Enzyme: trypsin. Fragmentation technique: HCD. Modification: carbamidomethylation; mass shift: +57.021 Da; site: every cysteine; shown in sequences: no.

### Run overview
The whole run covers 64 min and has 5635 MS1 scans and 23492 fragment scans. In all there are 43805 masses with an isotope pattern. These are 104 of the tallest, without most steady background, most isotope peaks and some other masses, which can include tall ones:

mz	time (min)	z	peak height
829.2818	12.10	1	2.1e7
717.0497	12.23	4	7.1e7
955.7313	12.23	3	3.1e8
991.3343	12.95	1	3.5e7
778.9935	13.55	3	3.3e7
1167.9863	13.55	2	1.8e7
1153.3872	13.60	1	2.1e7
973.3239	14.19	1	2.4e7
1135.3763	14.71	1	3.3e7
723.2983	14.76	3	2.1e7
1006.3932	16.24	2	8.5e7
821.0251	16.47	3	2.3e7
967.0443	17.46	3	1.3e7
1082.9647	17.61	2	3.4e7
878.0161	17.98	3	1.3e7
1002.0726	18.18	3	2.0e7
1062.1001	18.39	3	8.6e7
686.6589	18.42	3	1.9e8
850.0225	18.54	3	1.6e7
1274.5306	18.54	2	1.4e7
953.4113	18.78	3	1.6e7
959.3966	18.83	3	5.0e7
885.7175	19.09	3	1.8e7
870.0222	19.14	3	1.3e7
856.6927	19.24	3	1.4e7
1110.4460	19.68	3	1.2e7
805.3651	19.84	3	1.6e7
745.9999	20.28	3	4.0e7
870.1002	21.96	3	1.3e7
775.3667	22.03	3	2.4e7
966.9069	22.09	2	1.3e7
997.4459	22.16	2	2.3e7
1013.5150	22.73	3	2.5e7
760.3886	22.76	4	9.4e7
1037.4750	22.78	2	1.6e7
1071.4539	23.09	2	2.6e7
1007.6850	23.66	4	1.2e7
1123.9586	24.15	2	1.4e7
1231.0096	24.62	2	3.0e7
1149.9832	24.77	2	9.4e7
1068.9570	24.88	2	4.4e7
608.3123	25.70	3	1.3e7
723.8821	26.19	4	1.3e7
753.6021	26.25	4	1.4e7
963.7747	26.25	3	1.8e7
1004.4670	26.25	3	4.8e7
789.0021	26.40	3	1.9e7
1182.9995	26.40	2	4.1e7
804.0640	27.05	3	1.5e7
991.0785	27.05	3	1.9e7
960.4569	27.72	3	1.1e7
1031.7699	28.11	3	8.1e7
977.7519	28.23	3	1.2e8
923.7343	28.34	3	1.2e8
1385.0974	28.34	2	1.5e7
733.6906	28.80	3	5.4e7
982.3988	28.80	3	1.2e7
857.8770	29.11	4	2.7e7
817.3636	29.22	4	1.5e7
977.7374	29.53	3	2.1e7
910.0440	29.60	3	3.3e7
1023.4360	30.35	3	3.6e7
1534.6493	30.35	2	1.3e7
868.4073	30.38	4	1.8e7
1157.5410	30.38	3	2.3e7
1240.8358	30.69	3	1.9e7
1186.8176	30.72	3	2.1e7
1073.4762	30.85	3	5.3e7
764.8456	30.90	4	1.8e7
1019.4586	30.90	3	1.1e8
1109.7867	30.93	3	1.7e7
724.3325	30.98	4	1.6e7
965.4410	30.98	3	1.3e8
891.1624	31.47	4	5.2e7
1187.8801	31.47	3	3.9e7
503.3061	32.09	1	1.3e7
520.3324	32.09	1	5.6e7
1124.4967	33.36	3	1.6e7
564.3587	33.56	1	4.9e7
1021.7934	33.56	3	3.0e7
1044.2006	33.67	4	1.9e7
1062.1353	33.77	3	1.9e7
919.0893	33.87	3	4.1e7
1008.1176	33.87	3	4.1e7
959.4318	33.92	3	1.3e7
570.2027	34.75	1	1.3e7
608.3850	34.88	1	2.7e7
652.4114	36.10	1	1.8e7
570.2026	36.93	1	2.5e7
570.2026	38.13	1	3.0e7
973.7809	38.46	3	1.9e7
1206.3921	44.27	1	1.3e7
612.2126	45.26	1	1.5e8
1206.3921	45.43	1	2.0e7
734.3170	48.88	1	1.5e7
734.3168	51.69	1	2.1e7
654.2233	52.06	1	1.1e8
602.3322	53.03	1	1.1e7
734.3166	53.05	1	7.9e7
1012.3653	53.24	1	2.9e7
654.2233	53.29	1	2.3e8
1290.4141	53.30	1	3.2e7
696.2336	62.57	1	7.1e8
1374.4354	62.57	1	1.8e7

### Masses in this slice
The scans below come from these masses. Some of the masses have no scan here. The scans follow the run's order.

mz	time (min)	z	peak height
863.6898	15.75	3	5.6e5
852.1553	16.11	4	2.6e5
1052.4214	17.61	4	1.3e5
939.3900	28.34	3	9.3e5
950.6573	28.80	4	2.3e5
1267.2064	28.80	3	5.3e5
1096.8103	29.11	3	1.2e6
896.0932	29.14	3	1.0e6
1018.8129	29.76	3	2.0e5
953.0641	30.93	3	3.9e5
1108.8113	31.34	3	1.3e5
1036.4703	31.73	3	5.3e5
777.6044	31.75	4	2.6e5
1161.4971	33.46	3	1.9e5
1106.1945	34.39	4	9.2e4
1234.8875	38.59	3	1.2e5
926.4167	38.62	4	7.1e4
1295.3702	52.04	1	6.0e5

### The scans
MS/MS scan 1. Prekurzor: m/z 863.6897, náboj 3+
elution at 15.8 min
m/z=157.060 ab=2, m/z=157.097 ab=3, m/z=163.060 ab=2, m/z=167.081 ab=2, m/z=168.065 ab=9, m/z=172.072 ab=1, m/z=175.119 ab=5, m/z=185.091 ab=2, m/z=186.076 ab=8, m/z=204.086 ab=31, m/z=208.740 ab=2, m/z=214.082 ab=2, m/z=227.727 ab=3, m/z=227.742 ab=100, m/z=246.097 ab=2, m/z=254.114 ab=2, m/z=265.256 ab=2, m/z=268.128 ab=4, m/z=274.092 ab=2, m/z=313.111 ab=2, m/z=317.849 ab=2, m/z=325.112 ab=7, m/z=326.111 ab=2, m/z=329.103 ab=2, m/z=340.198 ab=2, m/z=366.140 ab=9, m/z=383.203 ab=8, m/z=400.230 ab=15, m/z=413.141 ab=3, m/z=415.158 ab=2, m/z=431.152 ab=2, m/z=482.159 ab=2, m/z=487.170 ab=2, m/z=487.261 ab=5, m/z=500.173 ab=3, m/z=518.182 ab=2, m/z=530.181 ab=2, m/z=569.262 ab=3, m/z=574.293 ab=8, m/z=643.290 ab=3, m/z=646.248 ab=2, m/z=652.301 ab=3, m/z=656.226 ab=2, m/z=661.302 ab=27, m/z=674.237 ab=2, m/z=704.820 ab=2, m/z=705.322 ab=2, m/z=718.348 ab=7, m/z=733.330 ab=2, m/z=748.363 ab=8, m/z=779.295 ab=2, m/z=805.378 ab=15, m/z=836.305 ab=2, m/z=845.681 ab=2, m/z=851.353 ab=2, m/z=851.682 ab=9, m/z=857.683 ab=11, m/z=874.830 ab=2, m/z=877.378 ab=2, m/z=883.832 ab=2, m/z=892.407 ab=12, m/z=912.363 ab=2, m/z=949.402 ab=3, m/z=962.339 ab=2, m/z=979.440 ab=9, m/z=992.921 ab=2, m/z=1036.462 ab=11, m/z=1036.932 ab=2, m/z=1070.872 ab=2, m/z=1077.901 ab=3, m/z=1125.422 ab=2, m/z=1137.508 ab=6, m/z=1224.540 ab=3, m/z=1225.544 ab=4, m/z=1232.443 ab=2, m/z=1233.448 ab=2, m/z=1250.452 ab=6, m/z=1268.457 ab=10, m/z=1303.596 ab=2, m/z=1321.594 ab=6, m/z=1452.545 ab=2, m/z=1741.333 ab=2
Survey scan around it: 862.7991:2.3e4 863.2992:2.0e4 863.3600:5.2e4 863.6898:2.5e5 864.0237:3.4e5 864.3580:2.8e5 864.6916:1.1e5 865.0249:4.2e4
Assignments:
m/z 157.097: internal SP-CO
m/z 167.081: internal SP-H2O
m/z 172.072: b3
m/z 175.119: y1
m/z 185.091: internal SP
m/z 326.111: b5-H2O
m/z 383.203: y4-NH3
m/z 400.230: y4
m/z 413.141: b6-H2O
m/z 431.152: b6
m/z 487.261: y5
m/z 500.173: b7-H2O
m/z 518.182: b7
m/z 569.262: y13++
m/z 574.293: y6
m/z 652.301: y15-H2O++
m/z 661.302: y15++
m/z 674.237: b9-H2O
m/z 704.820: y16++
m/z 705.322: y16++ isotope
m/z 733.330: y17++
m/z 748.363: y8
m/z 805.378: y9
m/z 836.305: b11
m/z 857.683: p-H2O+++
m/z 877.378: y21++
m/z 892.407: y10
m/z 949.402: y23++
m/z 962.339: b13-H2O
m/z 979.440: y11
m/z 992.921: y24++
m/z 1036.462: y12
m/z 1137.508: y13
m/z 1224.540: y14
m/z 1225.544: y14 isotope
m/z 1250.452: b17-H2O
m/z 1268.457: b17
m/z 1303.596: y15-H2O
m/z 1321.594: y15
m/z 1452.545: b19
Matches:
#1 GGGGN[+0.9840]SSSSGSGSGSGSPSTGSSGSSSSPGAR (prob. 0.95)

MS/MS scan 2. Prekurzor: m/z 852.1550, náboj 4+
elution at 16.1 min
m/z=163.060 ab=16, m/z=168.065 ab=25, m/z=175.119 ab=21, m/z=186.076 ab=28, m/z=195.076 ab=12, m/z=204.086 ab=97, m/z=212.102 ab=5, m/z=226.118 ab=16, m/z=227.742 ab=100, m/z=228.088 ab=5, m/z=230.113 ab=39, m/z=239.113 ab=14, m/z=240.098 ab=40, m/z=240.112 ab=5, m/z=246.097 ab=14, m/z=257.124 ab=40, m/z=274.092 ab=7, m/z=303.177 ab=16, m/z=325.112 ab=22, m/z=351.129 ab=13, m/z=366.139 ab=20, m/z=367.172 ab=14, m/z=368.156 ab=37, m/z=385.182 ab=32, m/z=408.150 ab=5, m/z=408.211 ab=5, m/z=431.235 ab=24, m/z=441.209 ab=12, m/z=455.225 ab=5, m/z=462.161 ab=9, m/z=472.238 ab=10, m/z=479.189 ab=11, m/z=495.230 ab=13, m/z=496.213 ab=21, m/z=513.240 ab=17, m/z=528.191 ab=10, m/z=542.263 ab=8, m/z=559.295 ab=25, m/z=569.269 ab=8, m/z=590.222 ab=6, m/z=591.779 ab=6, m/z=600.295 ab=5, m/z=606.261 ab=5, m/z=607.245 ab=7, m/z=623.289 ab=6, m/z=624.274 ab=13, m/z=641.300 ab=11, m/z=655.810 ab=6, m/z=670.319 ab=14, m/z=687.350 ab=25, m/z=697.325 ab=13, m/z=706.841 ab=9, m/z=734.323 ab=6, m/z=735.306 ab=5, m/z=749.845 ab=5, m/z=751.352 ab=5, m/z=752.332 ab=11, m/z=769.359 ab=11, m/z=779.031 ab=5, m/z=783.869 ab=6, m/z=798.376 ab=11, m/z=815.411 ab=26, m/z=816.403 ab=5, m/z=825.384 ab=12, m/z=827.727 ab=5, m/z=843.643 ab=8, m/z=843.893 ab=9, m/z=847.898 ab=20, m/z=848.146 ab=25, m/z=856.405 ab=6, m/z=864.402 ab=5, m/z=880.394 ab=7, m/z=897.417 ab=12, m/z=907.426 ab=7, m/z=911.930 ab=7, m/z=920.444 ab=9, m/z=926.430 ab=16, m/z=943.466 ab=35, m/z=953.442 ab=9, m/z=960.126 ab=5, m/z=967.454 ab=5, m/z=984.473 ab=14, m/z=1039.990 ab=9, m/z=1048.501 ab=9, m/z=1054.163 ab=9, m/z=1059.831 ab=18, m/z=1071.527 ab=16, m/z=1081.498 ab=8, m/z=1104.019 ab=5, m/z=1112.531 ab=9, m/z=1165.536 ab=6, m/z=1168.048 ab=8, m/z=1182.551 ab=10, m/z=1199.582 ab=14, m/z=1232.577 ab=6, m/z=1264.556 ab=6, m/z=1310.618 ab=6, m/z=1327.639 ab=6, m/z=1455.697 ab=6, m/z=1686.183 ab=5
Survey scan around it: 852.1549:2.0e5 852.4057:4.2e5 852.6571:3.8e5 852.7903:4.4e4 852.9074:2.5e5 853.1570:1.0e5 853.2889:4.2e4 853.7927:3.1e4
Assignments:
m/z 175.119: y1
m/z 303.177: y2
m/z 385.182: internal QQQ
m/z 408.211: y6++
m/z 431.235: y3
m/z 441.209: internal QPQS
m/z 455.225: b8-NH3++
m/z 472.238: y7++
m/z 513.240: internal QQQQ
m/z 542.263: y4-NH3
m/z 559.295: y4
m/z 569.269: internal PQSQQ
m/z 591.779: y9-NH3++
m/z 600.295: y9++
m/z 655.810: y10-NH3++
m/z 670.319: y5-NH3
m/z 687.350: y5
m/z 697.325: internal PQSQQQ
m/z 783.869: b13++
m/z 798.376: y6-NH3
m/z 815.411: y6
m/z 847.898: b14++
m/z 856.405: y13++
m/z 911.930: b15++
m/z 920.444: y14++
m/z 926.430: y7-NH3
m/z 943.466: y7
m/z 967.454: b16-NH3++
m/z 984.473: y15++
m/z 1039.990: b17++
m/z 1048.501: y16++
m/z 1071.527: y8
m/z 1104.019: b18++
m/z 1112.531: y17++
m/z 1168.048: b19++
m/z 1182.551: y9-NH3
m/z 1199.582: y9
m/z 1310.618: y10-NH3
m/z 1327.639: y10
m/z 1455.697: y11
Matches:
#1 KTQPQSQQQQQQQQQQQQQQQQQQQQR (prob. 0.90)

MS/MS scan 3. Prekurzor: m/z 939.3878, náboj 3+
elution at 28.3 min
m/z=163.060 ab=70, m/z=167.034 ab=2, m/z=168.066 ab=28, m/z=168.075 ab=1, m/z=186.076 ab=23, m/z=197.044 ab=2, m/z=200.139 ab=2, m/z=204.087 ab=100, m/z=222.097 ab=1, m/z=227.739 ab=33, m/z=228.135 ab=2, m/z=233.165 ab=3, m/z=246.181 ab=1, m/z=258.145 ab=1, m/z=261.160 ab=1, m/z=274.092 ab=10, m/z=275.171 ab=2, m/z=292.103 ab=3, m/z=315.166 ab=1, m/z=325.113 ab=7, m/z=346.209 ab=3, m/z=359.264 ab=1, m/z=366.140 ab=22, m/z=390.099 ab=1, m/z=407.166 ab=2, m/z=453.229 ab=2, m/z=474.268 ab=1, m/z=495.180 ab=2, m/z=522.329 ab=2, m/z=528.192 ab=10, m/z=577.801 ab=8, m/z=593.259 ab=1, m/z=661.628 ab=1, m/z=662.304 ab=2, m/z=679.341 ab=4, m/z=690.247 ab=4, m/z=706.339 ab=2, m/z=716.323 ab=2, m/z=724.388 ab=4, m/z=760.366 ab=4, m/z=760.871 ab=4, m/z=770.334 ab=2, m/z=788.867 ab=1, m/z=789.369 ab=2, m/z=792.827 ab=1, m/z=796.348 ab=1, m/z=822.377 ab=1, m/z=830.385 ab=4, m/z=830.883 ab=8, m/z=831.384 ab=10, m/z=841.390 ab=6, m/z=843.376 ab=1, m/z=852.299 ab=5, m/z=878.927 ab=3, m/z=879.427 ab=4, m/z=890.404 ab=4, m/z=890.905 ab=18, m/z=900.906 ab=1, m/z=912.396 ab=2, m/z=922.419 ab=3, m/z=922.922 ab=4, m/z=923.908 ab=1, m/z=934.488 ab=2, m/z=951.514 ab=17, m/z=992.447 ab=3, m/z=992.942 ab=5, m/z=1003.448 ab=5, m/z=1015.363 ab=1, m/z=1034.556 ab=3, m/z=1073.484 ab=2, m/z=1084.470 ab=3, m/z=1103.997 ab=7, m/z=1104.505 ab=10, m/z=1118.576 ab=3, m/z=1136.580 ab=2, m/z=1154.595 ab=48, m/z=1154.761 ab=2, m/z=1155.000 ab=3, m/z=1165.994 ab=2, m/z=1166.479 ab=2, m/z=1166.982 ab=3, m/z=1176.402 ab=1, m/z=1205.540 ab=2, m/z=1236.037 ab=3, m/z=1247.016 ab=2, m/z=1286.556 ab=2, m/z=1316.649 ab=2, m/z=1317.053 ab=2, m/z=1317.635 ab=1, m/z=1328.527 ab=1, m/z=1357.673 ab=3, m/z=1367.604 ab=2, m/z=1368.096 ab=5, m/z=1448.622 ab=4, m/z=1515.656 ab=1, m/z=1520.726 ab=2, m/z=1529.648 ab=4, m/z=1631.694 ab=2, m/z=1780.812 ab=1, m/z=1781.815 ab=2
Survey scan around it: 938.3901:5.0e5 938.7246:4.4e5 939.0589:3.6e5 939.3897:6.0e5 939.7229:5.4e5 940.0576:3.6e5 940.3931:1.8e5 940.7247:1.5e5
Assignments:
m/z 168.066: ox HexNAc-2H2O
m/z 186.076: ox HexNAc-H2O
m/z 200.139: a2
m/z 204.087: ox HexNAc
m/z 228.135: b2
m/z 246.181: y2
m/z 315.166: b3
m/z 359.264: y3
m/z 366.140: ox HexHexNAc
m/z 453.229: Y2+++
m/z 522.329: y4
m/z 528.192: ox Hex2HexNAc
m/z 577.801: Y1++
m/z 593.259: b5
m/z 679.341: Y2++
m/z 706.339: b6
m/z 724.388: y6
m/z 760.366: Y3++
m/z 760.871: Y3++ isotope
m/z 841.390: Y4++
m/z 922.419: Y5++
m/z 922.922: Y5++ isotope
m/z 951.514: Y0
m/z 1154.595: Y1
m/z 1357.673: Y2
Matches:
#1 NISDYLVK, glycosylated (about 1865 Da of glycan, composition uncertain) (prob. 0.90)

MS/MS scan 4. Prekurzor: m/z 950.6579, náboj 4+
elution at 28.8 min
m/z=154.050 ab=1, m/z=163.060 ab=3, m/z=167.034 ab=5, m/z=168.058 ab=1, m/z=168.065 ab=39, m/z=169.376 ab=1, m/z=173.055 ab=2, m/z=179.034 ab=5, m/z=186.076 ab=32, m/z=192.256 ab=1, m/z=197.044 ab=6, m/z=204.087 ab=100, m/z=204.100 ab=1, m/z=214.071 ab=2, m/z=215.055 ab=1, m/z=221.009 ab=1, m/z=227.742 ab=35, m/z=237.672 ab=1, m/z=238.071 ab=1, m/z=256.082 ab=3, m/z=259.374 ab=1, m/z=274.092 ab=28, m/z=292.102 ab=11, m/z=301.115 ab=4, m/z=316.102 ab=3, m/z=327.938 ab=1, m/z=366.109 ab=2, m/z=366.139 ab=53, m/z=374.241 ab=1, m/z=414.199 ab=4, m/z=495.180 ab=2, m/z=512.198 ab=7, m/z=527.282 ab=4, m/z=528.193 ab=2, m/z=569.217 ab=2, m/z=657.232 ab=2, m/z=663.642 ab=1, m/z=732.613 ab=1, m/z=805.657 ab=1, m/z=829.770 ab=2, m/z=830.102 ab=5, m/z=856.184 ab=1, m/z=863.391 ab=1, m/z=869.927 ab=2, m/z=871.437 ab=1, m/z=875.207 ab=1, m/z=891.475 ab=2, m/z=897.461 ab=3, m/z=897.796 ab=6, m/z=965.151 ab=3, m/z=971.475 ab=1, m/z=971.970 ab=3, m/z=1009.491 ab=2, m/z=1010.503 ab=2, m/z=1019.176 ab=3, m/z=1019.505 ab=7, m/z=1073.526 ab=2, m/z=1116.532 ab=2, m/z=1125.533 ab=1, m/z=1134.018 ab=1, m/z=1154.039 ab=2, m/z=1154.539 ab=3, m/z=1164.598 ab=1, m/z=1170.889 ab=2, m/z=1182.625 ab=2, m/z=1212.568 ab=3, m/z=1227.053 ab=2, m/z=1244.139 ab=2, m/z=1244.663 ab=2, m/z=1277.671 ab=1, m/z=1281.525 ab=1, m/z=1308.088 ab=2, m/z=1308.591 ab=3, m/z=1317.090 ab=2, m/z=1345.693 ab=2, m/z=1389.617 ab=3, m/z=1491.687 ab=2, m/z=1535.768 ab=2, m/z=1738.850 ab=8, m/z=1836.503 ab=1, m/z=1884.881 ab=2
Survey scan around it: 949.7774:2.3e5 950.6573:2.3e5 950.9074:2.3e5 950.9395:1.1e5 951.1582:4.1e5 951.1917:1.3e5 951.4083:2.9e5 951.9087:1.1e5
Assignments:
m/z 168.065: ox HexNAc-2H2O
m/z 173.055: b2
m/z 186.076: ox HexNAc-H2O
m/z 204.087: ox HexNAc
m/z 274.092: ox NeuAc-H2O
m/z 292.102: ox NeuAc
m/z 301.115: b3
m/z 366.139: ox HexHexNAc
m/z 374.241: y3
m/z 414.199: b4
m/z 512.198: ox HexHexNAcFuc
m/z 527.282: b5
m/z 528.193: ox Hex2HexNAc
m/z 657.232: ox HexHexNAcNeuAc
m/z 869.927: Y1++
m/z 971.475: Y2++
m/z 971.970: Y2++ isotope
m/z 1009.491: y9
m/z 1010.503: y9 isotope
m/z 1345.693: y12-H2O
m/z 1535.768: Y0
m/z 1738.850: Y1
m/z 1884.881: Y1+Fuc
Matches:
#1 DGQLLPSSN[+2262.8143]YSNIK via the M+1 peak (prob. 0.90)

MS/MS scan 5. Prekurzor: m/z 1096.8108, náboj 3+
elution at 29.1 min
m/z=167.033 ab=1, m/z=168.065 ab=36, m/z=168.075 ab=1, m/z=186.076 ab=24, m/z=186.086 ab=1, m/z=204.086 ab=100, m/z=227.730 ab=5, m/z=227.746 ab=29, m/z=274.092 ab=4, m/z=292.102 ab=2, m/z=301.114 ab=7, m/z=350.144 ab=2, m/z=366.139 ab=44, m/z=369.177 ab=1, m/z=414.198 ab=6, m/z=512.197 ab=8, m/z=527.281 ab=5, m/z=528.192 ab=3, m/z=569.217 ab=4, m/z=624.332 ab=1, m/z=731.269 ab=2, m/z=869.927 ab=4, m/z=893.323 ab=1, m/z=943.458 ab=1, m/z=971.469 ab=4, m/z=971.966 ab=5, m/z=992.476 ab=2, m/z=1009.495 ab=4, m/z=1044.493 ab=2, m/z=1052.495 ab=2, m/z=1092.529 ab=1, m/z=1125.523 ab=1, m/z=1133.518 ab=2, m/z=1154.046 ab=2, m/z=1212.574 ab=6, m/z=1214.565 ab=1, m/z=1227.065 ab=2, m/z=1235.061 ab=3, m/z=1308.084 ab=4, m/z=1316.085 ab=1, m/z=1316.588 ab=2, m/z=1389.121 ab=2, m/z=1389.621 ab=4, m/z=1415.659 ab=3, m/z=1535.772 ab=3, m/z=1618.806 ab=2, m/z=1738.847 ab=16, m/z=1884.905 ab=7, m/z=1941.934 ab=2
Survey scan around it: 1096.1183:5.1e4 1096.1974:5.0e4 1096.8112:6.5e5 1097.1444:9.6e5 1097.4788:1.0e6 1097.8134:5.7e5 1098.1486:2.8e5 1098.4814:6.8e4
Assignments:
m/z 168.065: ox HexNAc-2H2O
m/z 186.076: ox HexNAc-H2O
m/z 186.086: internal GQ
m/z 204.086: ox HexNAc
m/z 301.114: b3
m/z 366.139: ox HexHexNAc
m/z 414.198: b4
m/z 512.197: ox HexHexNAcFuc
m/z 527.281: b5
m/z 528.192: ox Hex2HexNAc
m/z 624.332: b6
m/z 869.927: Y1++
m/z 971.469: Y2++
m/z 971.966: Y2++ isotope
m/z 992.476: y9-NH3
m/z 1009.495: y9
m/z 1044.493: Y2+Fuc++
m/z 1052.495: Y3++
m/z 1133.518: Y4++
m/z 1535.772: Y0
m/z 1738.847: Y1
m/z 1884.905: Y1+Fuc
m/z 1941.934: Y2
Matches:
#1 DGQLLPSSNYSNIK with an N-glycan of about 1753 Da, composition not settled (prob. 0.90)

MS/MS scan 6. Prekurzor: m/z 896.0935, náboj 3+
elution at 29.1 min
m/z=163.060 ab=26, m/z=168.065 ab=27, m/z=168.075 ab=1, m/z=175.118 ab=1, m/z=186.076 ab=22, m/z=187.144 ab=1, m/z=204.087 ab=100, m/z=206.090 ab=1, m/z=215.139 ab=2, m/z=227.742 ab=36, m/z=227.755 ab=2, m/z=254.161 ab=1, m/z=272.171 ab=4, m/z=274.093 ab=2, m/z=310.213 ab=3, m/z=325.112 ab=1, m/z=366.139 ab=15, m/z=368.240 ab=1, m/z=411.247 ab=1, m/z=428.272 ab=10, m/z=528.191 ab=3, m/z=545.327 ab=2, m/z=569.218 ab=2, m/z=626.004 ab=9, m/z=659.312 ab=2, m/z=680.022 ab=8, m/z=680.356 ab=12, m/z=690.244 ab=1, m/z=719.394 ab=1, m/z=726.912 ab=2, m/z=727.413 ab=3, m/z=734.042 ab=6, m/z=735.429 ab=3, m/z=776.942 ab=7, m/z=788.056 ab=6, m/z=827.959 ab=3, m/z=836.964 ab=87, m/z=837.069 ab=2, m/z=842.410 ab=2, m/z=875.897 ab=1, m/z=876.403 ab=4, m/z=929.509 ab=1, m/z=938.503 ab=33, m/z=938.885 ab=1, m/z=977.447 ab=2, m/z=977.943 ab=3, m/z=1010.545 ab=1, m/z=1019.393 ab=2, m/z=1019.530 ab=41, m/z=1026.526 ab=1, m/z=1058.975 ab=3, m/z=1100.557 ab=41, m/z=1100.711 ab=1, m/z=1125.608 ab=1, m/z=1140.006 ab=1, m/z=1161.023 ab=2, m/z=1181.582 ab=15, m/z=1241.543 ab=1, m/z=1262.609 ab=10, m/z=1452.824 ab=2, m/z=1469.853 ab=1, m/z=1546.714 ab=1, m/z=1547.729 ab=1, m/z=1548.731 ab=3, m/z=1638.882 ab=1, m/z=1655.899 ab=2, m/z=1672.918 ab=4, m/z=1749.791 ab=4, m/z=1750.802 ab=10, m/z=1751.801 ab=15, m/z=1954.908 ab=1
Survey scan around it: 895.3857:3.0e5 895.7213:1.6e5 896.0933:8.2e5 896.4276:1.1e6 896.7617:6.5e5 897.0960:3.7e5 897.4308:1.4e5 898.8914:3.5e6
Assignments:
m/z 168.065: ox HexNAc-2H2O
m/z 175.118: y1
m/z 186.076: ox HexNAc-H2O
m/z 187.144: a2
m/z 204.087: ox HexNAc
m/z 215.139: b2
m/z 254.161: y2-H2O
m/z 272.171: y2
m/z 310.213: b3-H2O
m/z 366.139: ox HexHexNAc
m/z 411.247: y3-NH3
m/z 428.272: y3
m/z 528.191: ox Hex2HexNAc
m/z 626.004: Y2+++
m/z 680.022: Y3+++
m/z 680.356: Y3+++ isotope
m/z 734.042: Y4+++
m/z 735.429: Y0++
m/z 788.056: Y5+++
m/z 836.964: Y1++
m/z 929.509: y8
m/z 938.503: Y2++
m/z 1019.530: Y3++
m/z 1026.526: y9-NH3
m/z 1100.557: Y4++
m/z 1125.608: y10-NH3
m/z 1181.582: Y5++
m/z 1469.853: Y0
m/z 1672.918: Y1
Matches:
#1 LTIVN[+1216.4229]SSVLDRPR (prob. 0.90)

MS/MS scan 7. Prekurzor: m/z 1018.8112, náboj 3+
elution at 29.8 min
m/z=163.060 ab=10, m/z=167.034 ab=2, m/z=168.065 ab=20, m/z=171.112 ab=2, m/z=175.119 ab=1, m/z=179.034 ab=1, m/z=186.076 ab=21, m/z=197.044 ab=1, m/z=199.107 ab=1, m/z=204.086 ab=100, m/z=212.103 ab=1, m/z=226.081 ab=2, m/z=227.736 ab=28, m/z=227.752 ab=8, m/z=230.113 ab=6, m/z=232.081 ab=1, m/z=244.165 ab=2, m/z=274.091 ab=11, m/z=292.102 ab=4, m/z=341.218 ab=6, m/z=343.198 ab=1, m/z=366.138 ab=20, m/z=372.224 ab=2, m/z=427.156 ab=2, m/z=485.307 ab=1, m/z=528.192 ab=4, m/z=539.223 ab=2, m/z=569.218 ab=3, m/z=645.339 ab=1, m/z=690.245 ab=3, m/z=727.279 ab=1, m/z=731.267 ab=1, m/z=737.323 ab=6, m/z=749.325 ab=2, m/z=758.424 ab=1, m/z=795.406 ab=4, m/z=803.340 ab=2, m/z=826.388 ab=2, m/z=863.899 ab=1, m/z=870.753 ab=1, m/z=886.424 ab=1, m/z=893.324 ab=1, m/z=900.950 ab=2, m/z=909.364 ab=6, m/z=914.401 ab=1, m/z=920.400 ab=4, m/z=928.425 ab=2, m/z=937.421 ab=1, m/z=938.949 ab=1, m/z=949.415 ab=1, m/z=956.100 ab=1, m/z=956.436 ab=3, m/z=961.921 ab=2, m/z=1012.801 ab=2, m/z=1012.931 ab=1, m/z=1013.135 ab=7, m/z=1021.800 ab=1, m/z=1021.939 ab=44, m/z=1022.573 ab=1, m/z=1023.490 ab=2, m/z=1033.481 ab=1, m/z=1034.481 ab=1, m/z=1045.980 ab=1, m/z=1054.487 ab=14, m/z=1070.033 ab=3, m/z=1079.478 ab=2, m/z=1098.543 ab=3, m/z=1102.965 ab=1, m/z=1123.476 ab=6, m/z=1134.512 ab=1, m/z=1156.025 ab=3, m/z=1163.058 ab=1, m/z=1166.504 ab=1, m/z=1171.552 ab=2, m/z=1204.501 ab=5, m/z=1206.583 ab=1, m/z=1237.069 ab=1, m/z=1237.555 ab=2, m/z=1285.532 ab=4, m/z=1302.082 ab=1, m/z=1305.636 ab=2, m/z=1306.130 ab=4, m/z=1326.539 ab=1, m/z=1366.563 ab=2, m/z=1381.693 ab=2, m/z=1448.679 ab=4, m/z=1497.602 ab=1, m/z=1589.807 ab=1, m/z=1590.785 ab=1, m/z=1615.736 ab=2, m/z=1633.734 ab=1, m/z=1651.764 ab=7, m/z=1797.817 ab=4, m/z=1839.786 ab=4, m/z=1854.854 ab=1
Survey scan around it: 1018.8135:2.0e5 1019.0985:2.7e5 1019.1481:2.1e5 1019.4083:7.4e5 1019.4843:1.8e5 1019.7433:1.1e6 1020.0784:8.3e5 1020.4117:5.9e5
Assignments:
m/z 171.112: y3++
m/z 226.081: b2-NH3
m/z 244.165: y2
m/z 341.218: y3
m/z 427.156: b4-H2O
m/z 795.406: y14++
m/z 900.950: y16++
m/z 1012.801: p-H2O+++
m/z 1013.135: p-NH3+++
m/z 1070.033: y20++
m/z 1098.543: y21++
m/z 1134.512: b22-NH3++
m/z 1163.058: y22++
m/z 1206.583: y23++
m/z 1305.636: y25++
m/z 1306.130: y25++ isotope
m/z 1589.807: y14
Matches:
#1 QNSDPTSEGPGPSPNPPSWVRPDNEAPPK (prob. 0.90)

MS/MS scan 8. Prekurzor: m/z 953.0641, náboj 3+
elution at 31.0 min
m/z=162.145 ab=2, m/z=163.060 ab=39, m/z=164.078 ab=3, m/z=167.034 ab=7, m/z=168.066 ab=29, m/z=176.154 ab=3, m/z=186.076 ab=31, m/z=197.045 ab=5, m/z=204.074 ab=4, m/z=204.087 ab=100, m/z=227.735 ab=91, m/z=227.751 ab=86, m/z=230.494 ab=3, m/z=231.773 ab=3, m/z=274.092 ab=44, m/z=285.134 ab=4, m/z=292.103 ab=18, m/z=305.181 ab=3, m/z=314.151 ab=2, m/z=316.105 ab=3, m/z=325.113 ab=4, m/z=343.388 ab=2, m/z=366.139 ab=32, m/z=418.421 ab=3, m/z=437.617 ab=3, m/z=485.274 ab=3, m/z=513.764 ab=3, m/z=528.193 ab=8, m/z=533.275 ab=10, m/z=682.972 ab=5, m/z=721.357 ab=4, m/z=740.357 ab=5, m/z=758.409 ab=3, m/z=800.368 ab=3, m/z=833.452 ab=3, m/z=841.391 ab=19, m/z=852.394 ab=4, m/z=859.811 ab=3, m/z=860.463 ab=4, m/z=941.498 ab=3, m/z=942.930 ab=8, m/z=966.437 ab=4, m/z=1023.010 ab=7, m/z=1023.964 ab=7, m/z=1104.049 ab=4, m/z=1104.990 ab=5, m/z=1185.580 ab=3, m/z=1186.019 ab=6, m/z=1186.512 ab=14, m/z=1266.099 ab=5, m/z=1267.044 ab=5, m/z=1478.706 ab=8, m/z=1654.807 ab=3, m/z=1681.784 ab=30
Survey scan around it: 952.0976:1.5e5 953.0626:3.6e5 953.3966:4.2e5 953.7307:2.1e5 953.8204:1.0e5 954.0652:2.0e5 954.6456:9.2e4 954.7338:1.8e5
Assignments:
m/z 168.066: ox HexNAc-2H2O
m/z 186.076: ox HexNAc-H2O
m/z 204.087: ox HexNAc
m/z 305.181: y3
m/z 366.139: ox HexHexNAc
m/z 528.193: ox Hex2HexNAc
m/z 533.275: y5
m/z 682.972: Y3+++
m/z 721.357: y7
m/z 841.391: b8-H2O
m/z 852.394: y8
m/z 942.930: Y2++
m/z 966.437: y9
m/z 1023.964: Y3++
m/z 1104.990: Y4++
m/z 1186.019: Y5++
m/z 1186.512: Y5++ isotope
m/z 1478.706: Y0
m/z 1681.784: Y1
Matches:
#1 GDLNINMTSPMGTK, glycosylated (about 1378 Da of glycan, composition uncertain) (prob. 0.90)

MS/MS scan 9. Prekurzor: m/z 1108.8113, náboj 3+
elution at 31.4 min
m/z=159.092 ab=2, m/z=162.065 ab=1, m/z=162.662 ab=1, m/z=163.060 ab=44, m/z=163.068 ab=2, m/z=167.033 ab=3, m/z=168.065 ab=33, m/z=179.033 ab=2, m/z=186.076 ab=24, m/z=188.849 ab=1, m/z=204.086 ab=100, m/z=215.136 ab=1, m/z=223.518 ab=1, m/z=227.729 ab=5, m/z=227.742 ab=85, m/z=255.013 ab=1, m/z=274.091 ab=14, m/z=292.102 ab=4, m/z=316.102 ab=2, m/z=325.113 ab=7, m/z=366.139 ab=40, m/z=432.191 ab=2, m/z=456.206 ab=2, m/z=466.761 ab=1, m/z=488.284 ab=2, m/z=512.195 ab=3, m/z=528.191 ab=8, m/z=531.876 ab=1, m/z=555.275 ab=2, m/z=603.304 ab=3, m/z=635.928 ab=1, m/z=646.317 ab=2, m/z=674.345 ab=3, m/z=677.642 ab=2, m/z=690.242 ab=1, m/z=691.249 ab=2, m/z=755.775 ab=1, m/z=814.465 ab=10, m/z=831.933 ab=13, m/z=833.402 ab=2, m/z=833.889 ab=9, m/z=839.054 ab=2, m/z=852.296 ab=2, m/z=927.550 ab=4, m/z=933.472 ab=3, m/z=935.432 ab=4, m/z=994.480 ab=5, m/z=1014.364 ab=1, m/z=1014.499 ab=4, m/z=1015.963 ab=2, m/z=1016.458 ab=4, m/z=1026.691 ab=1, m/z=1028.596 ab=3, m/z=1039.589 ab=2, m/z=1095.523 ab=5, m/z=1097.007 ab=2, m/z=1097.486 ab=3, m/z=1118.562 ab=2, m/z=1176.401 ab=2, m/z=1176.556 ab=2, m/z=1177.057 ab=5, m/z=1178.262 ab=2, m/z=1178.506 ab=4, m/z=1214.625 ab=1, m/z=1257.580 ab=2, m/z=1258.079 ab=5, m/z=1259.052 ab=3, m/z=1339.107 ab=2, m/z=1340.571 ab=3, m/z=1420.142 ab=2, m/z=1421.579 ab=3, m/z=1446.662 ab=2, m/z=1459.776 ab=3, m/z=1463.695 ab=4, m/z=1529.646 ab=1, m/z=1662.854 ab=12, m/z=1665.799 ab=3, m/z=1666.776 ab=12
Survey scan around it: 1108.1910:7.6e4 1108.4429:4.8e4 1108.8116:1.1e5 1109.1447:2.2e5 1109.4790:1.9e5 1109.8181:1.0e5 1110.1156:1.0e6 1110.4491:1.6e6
Assignments:
m/z 168.065: ox HexNAc-2H2O
m/z 186.076: ox HexNAc-H2O
m/z 204.086: ox HexNAc
m/z 366.139: ox HexHexNAc
m/z 432.191: b4
m/z 456.206: internal PASAE
m/z 528.191: ox Hex2HexNAc
m/z 555.275: internal PASAEV
m/z 646.317: b6
m/z 814.465: y8
m/z 831.933: Y1++
m/z 927.550: y9
m/z 933.472: Y2++
m/z 1014.499: Y3++
m/z 1028.596: y10
m/z 1095.523: Y4++
m/z 1176.556: Y5++
m/z 1177.057: Y5++ isotope
m/z 1459.776: Y0
m/z 1662.854: Y1
Matches:
#1 VSNMTLPASAEVLK, glycosylated (about 1865 Da of glycan, composition uncertain) (prob. 0.90)

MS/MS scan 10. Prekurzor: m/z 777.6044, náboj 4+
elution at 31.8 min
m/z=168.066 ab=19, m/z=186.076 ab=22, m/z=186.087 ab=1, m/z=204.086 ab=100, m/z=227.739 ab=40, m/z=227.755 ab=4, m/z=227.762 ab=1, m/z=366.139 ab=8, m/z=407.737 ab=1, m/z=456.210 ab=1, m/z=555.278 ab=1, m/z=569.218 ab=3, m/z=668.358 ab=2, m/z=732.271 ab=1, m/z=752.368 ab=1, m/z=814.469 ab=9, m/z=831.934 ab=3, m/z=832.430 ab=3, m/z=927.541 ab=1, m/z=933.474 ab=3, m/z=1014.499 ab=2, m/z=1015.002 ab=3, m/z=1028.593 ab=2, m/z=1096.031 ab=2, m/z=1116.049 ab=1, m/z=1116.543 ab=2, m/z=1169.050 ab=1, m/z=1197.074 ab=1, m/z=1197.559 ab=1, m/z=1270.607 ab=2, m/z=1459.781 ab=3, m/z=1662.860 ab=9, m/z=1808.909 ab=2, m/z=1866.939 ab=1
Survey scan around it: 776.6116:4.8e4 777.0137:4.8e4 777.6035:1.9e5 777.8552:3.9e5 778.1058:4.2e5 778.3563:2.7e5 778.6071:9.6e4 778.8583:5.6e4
Assignments:
m/z 168.066: ox HexNAc-2H2O
m/z 186.076: ox HexNAc-H2O
m/z 204.086: ox HexNAc
m/z 366.139: ox HexHexNAc
m/z 407.737: y8++
m/z 456.210: internal PASAE
m/z 555.278: internal PASAEV
m/z 814.469: y8
m/z 831.934: Y1++
m/z 832.430: Y1++ isotope
m/z 927.541: y9
m/z 933.474: Y2++
m/z 1014.499: Y3++
m/z 1015.002: Y3++ isotope
m/z 1028.593: y10
m/z 1459.781: Y0
m/z 1662.860: Y1
m/z 1808.909: Y1+Fuc
Matches:
#1 VSN[+1647.6132]MTLPASAEVLK (prob. 0.90)

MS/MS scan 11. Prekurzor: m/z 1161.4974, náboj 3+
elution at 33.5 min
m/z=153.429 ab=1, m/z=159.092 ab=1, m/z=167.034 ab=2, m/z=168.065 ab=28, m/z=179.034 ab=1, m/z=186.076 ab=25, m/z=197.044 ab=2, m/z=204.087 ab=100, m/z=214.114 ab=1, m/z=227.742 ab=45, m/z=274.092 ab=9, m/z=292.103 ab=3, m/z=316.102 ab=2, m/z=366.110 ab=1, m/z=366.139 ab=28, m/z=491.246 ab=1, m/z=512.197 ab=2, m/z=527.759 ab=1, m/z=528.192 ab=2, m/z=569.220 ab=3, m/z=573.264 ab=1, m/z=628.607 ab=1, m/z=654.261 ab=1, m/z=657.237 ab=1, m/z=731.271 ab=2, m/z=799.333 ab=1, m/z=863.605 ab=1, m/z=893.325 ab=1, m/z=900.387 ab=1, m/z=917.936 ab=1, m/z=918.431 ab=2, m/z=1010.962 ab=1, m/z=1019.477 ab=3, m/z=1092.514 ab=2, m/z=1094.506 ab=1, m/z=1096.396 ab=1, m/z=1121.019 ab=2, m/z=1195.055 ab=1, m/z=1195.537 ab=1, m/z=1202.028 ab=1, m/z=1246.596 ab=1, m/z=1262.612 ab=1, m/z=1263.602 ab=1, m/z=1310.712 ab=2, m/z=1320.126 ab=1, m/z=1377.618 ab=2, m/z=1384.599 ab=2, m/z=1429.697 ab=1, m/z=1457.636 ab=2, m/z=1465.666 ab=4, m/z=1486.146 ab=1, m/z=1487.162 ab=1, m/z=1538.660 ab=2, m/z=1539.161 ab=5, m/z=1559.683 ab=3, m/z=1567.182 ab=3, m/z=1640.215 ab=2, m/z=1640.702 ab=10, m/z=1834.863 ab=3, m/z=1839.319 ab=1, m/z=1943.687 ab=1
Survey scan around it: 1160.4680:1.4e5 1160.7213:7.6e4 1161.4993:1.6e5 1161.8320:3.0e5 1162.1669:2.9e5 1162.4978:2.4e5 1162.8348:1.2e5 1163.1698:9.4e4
Assignments:
m/z 159.092: W immonium
m/z 168.065: ox HexNAc-2H2O
m/z 186.076: ox HexNAc-H2O
m/z 204.087: ox HexNAc
m/z 366.139: ox HexHexNAc
m/z 491.246: y4
m/z 512.197: ox HexHexNAcFuc
m/z 528.192: ox Hex2HexNAc
m/z 573.264: b5
m/z 917.936: Y0++
m/z 918.431: Y0++ isotope
m/z 1019.477: Y1++
m/z 1092.514: Y1+Fuc++
m/z 1094.506: y10
m/z 1121.019: Y2++
m/z 1202.028: Y3++
m/z 1262.612: y12
m/z 1377.618: y13
m/z 1834.863: Y0
Matches:
#1 IGTWDPASGLNMTESQK plus an N-glycan near 1648 Da; its composition is open (prob. 0.90)

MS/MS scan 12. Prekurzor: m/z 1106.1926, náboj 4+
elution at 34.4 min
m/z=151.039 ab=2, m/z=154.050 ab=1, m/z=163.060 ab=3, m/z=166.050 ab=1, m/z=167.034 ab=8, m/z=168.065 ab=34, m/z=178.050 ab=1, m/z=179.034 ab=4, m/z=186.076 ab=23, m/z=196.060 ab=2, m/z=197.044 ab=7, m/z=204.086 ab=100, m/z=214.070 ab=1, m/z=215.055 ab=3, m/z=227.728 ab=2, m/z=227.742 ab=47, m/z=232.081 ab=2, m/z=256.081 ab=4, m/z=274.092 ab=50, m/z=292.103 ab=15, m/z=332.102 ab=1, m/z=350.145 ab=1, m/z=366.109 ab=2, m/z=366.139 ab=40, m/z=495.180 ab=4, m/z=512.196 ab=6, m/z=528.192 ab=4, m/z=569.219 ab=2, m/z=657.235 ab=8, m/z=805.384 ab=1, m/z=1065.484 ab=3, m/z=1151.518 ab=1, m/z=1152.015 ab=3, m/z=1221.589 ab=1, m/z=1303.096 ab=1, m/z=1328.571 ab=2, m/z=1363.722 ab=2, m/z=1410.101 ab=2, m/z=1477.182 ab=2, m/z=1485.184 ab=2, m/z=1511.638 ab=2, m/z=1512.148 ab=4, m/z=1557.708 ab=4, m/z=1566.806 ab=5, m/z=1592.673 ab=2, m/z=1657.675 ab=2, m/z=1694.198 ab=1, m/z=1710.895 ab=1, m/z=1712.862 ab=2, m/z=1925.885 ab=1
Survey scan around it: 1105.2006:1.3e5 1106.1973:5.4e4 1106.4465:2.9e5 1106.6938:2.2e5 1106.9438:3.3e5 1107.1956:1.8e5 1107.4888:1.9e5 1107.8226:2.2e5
Assignments: no assignments
Matches: not identified

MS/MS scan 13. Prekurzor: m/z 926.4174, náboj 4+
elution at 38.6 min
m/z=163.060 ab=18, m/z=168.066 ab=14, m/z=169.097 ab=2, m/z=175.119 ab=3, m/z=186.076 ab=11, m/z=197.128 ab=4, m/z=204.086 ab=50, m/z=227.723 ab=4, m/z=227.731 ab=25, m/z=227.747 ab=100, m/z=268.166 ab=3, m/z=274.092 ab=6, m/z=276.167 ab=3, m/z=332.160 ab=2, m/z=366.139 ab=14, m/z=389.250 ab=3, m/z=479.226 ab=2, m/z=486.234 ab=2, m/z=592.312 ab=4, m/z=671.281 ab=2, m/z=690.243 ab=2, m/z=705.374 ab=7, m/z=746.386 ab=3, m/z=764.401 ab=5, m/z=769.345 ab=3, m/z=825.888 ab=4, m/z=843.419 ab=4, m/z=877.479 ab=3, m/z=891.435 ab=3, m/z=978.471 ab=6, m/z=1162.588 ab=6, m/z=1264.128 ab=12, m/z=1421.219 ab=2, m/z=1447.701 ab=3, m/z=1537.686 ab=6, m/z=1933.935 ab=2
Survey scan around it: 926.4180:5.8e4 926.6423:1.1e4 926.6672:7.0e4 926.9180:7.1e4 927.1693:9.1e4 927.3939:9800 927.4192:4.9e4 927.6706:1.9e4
Assignments:
m/z 168.066: ox HexNAc-2H2O
m/z 169.097: internal AP
m/z 175.119: y1
m/z 186.076: ox HexNAc-H2O
m/z 197.128: b2-H2O
m/z 204.086: ox HexNAc
m/z 268.166: b3-H2O
m/z 276.167: y2
m/z 332.160: internal PAY
m/z 366.139: ox HexHexNAc
m/z 389.250: y3
m/z 479.226: internal PAYF
m/z 592.312: internal PAYFI
m/z 705.374: y6
m/z 746.386: b7-H2O
m/z 764.401: b7
m/z 877.479: b8
m/z 891.435: y8
m/z 978.471: y9
m/z 1162.588: Y0++
m/z 1264.128: Y1++
m/z 1447.701: y14
Matches:
#1 ITAPAYFILGGN[+1378.4757]QSGEGCVITR (prob. 0.90)

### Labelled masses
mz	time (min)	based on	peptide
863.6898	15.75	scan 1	GGGGN[+0.9840]SSSSGSGSGSGSPSTGSSGSSSSPGAR
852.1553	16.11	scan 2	KTQPQSQQQQQQQQQQQQQQQQQQQQR
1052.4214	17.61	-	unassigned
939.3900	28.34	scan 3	NISDYLVK carrying about 1865 Da of N-glycan of unsettled composition
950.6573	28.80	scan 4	DGQLLPSSN[+2262.8143]YSNIK via the M+1 peak
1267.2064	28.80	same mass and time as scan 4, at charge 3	DGQLLPSSN[+2262.8143]YSNIK via the M+1 peak
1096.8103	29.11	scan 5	DGQLLPSSNYSNIK carrying about 1753 Da of N-glycan of unsettled composition
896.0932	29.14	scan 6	LTIVN[+1216.4229]SSVLDRPR
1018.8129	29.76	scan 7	QNSDPTSEGPGPSPNPPSWVRPDNEAPPK
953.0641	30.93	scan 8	GDLNINMTSPMGTK, glycosylated (about 1378 Da of glycan, composition uncertain)
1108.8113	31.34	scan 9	VSNMTLPASAEVLK, glycosylated (about 1865 Da of glycan, composition uncertain)
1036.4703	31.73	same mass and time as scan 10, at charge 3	VSN[+1647.6132]MTLPASAEVLK
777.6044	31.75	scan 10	VSN[+1647.6132]MTLPASAEVLK
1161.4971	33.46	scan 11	IGTWDPASGLNMTESQK plus an N-glycan near 1648 Da; its composition is open
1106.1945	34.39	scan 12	unassigned
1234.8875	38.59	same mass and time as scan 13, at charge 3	ITAPAYFILGGN[+1378.4757]QSGEGCVITR
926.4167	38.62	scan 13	ITAPAYFILGGN[+1378.4757]QSGEGCVITR
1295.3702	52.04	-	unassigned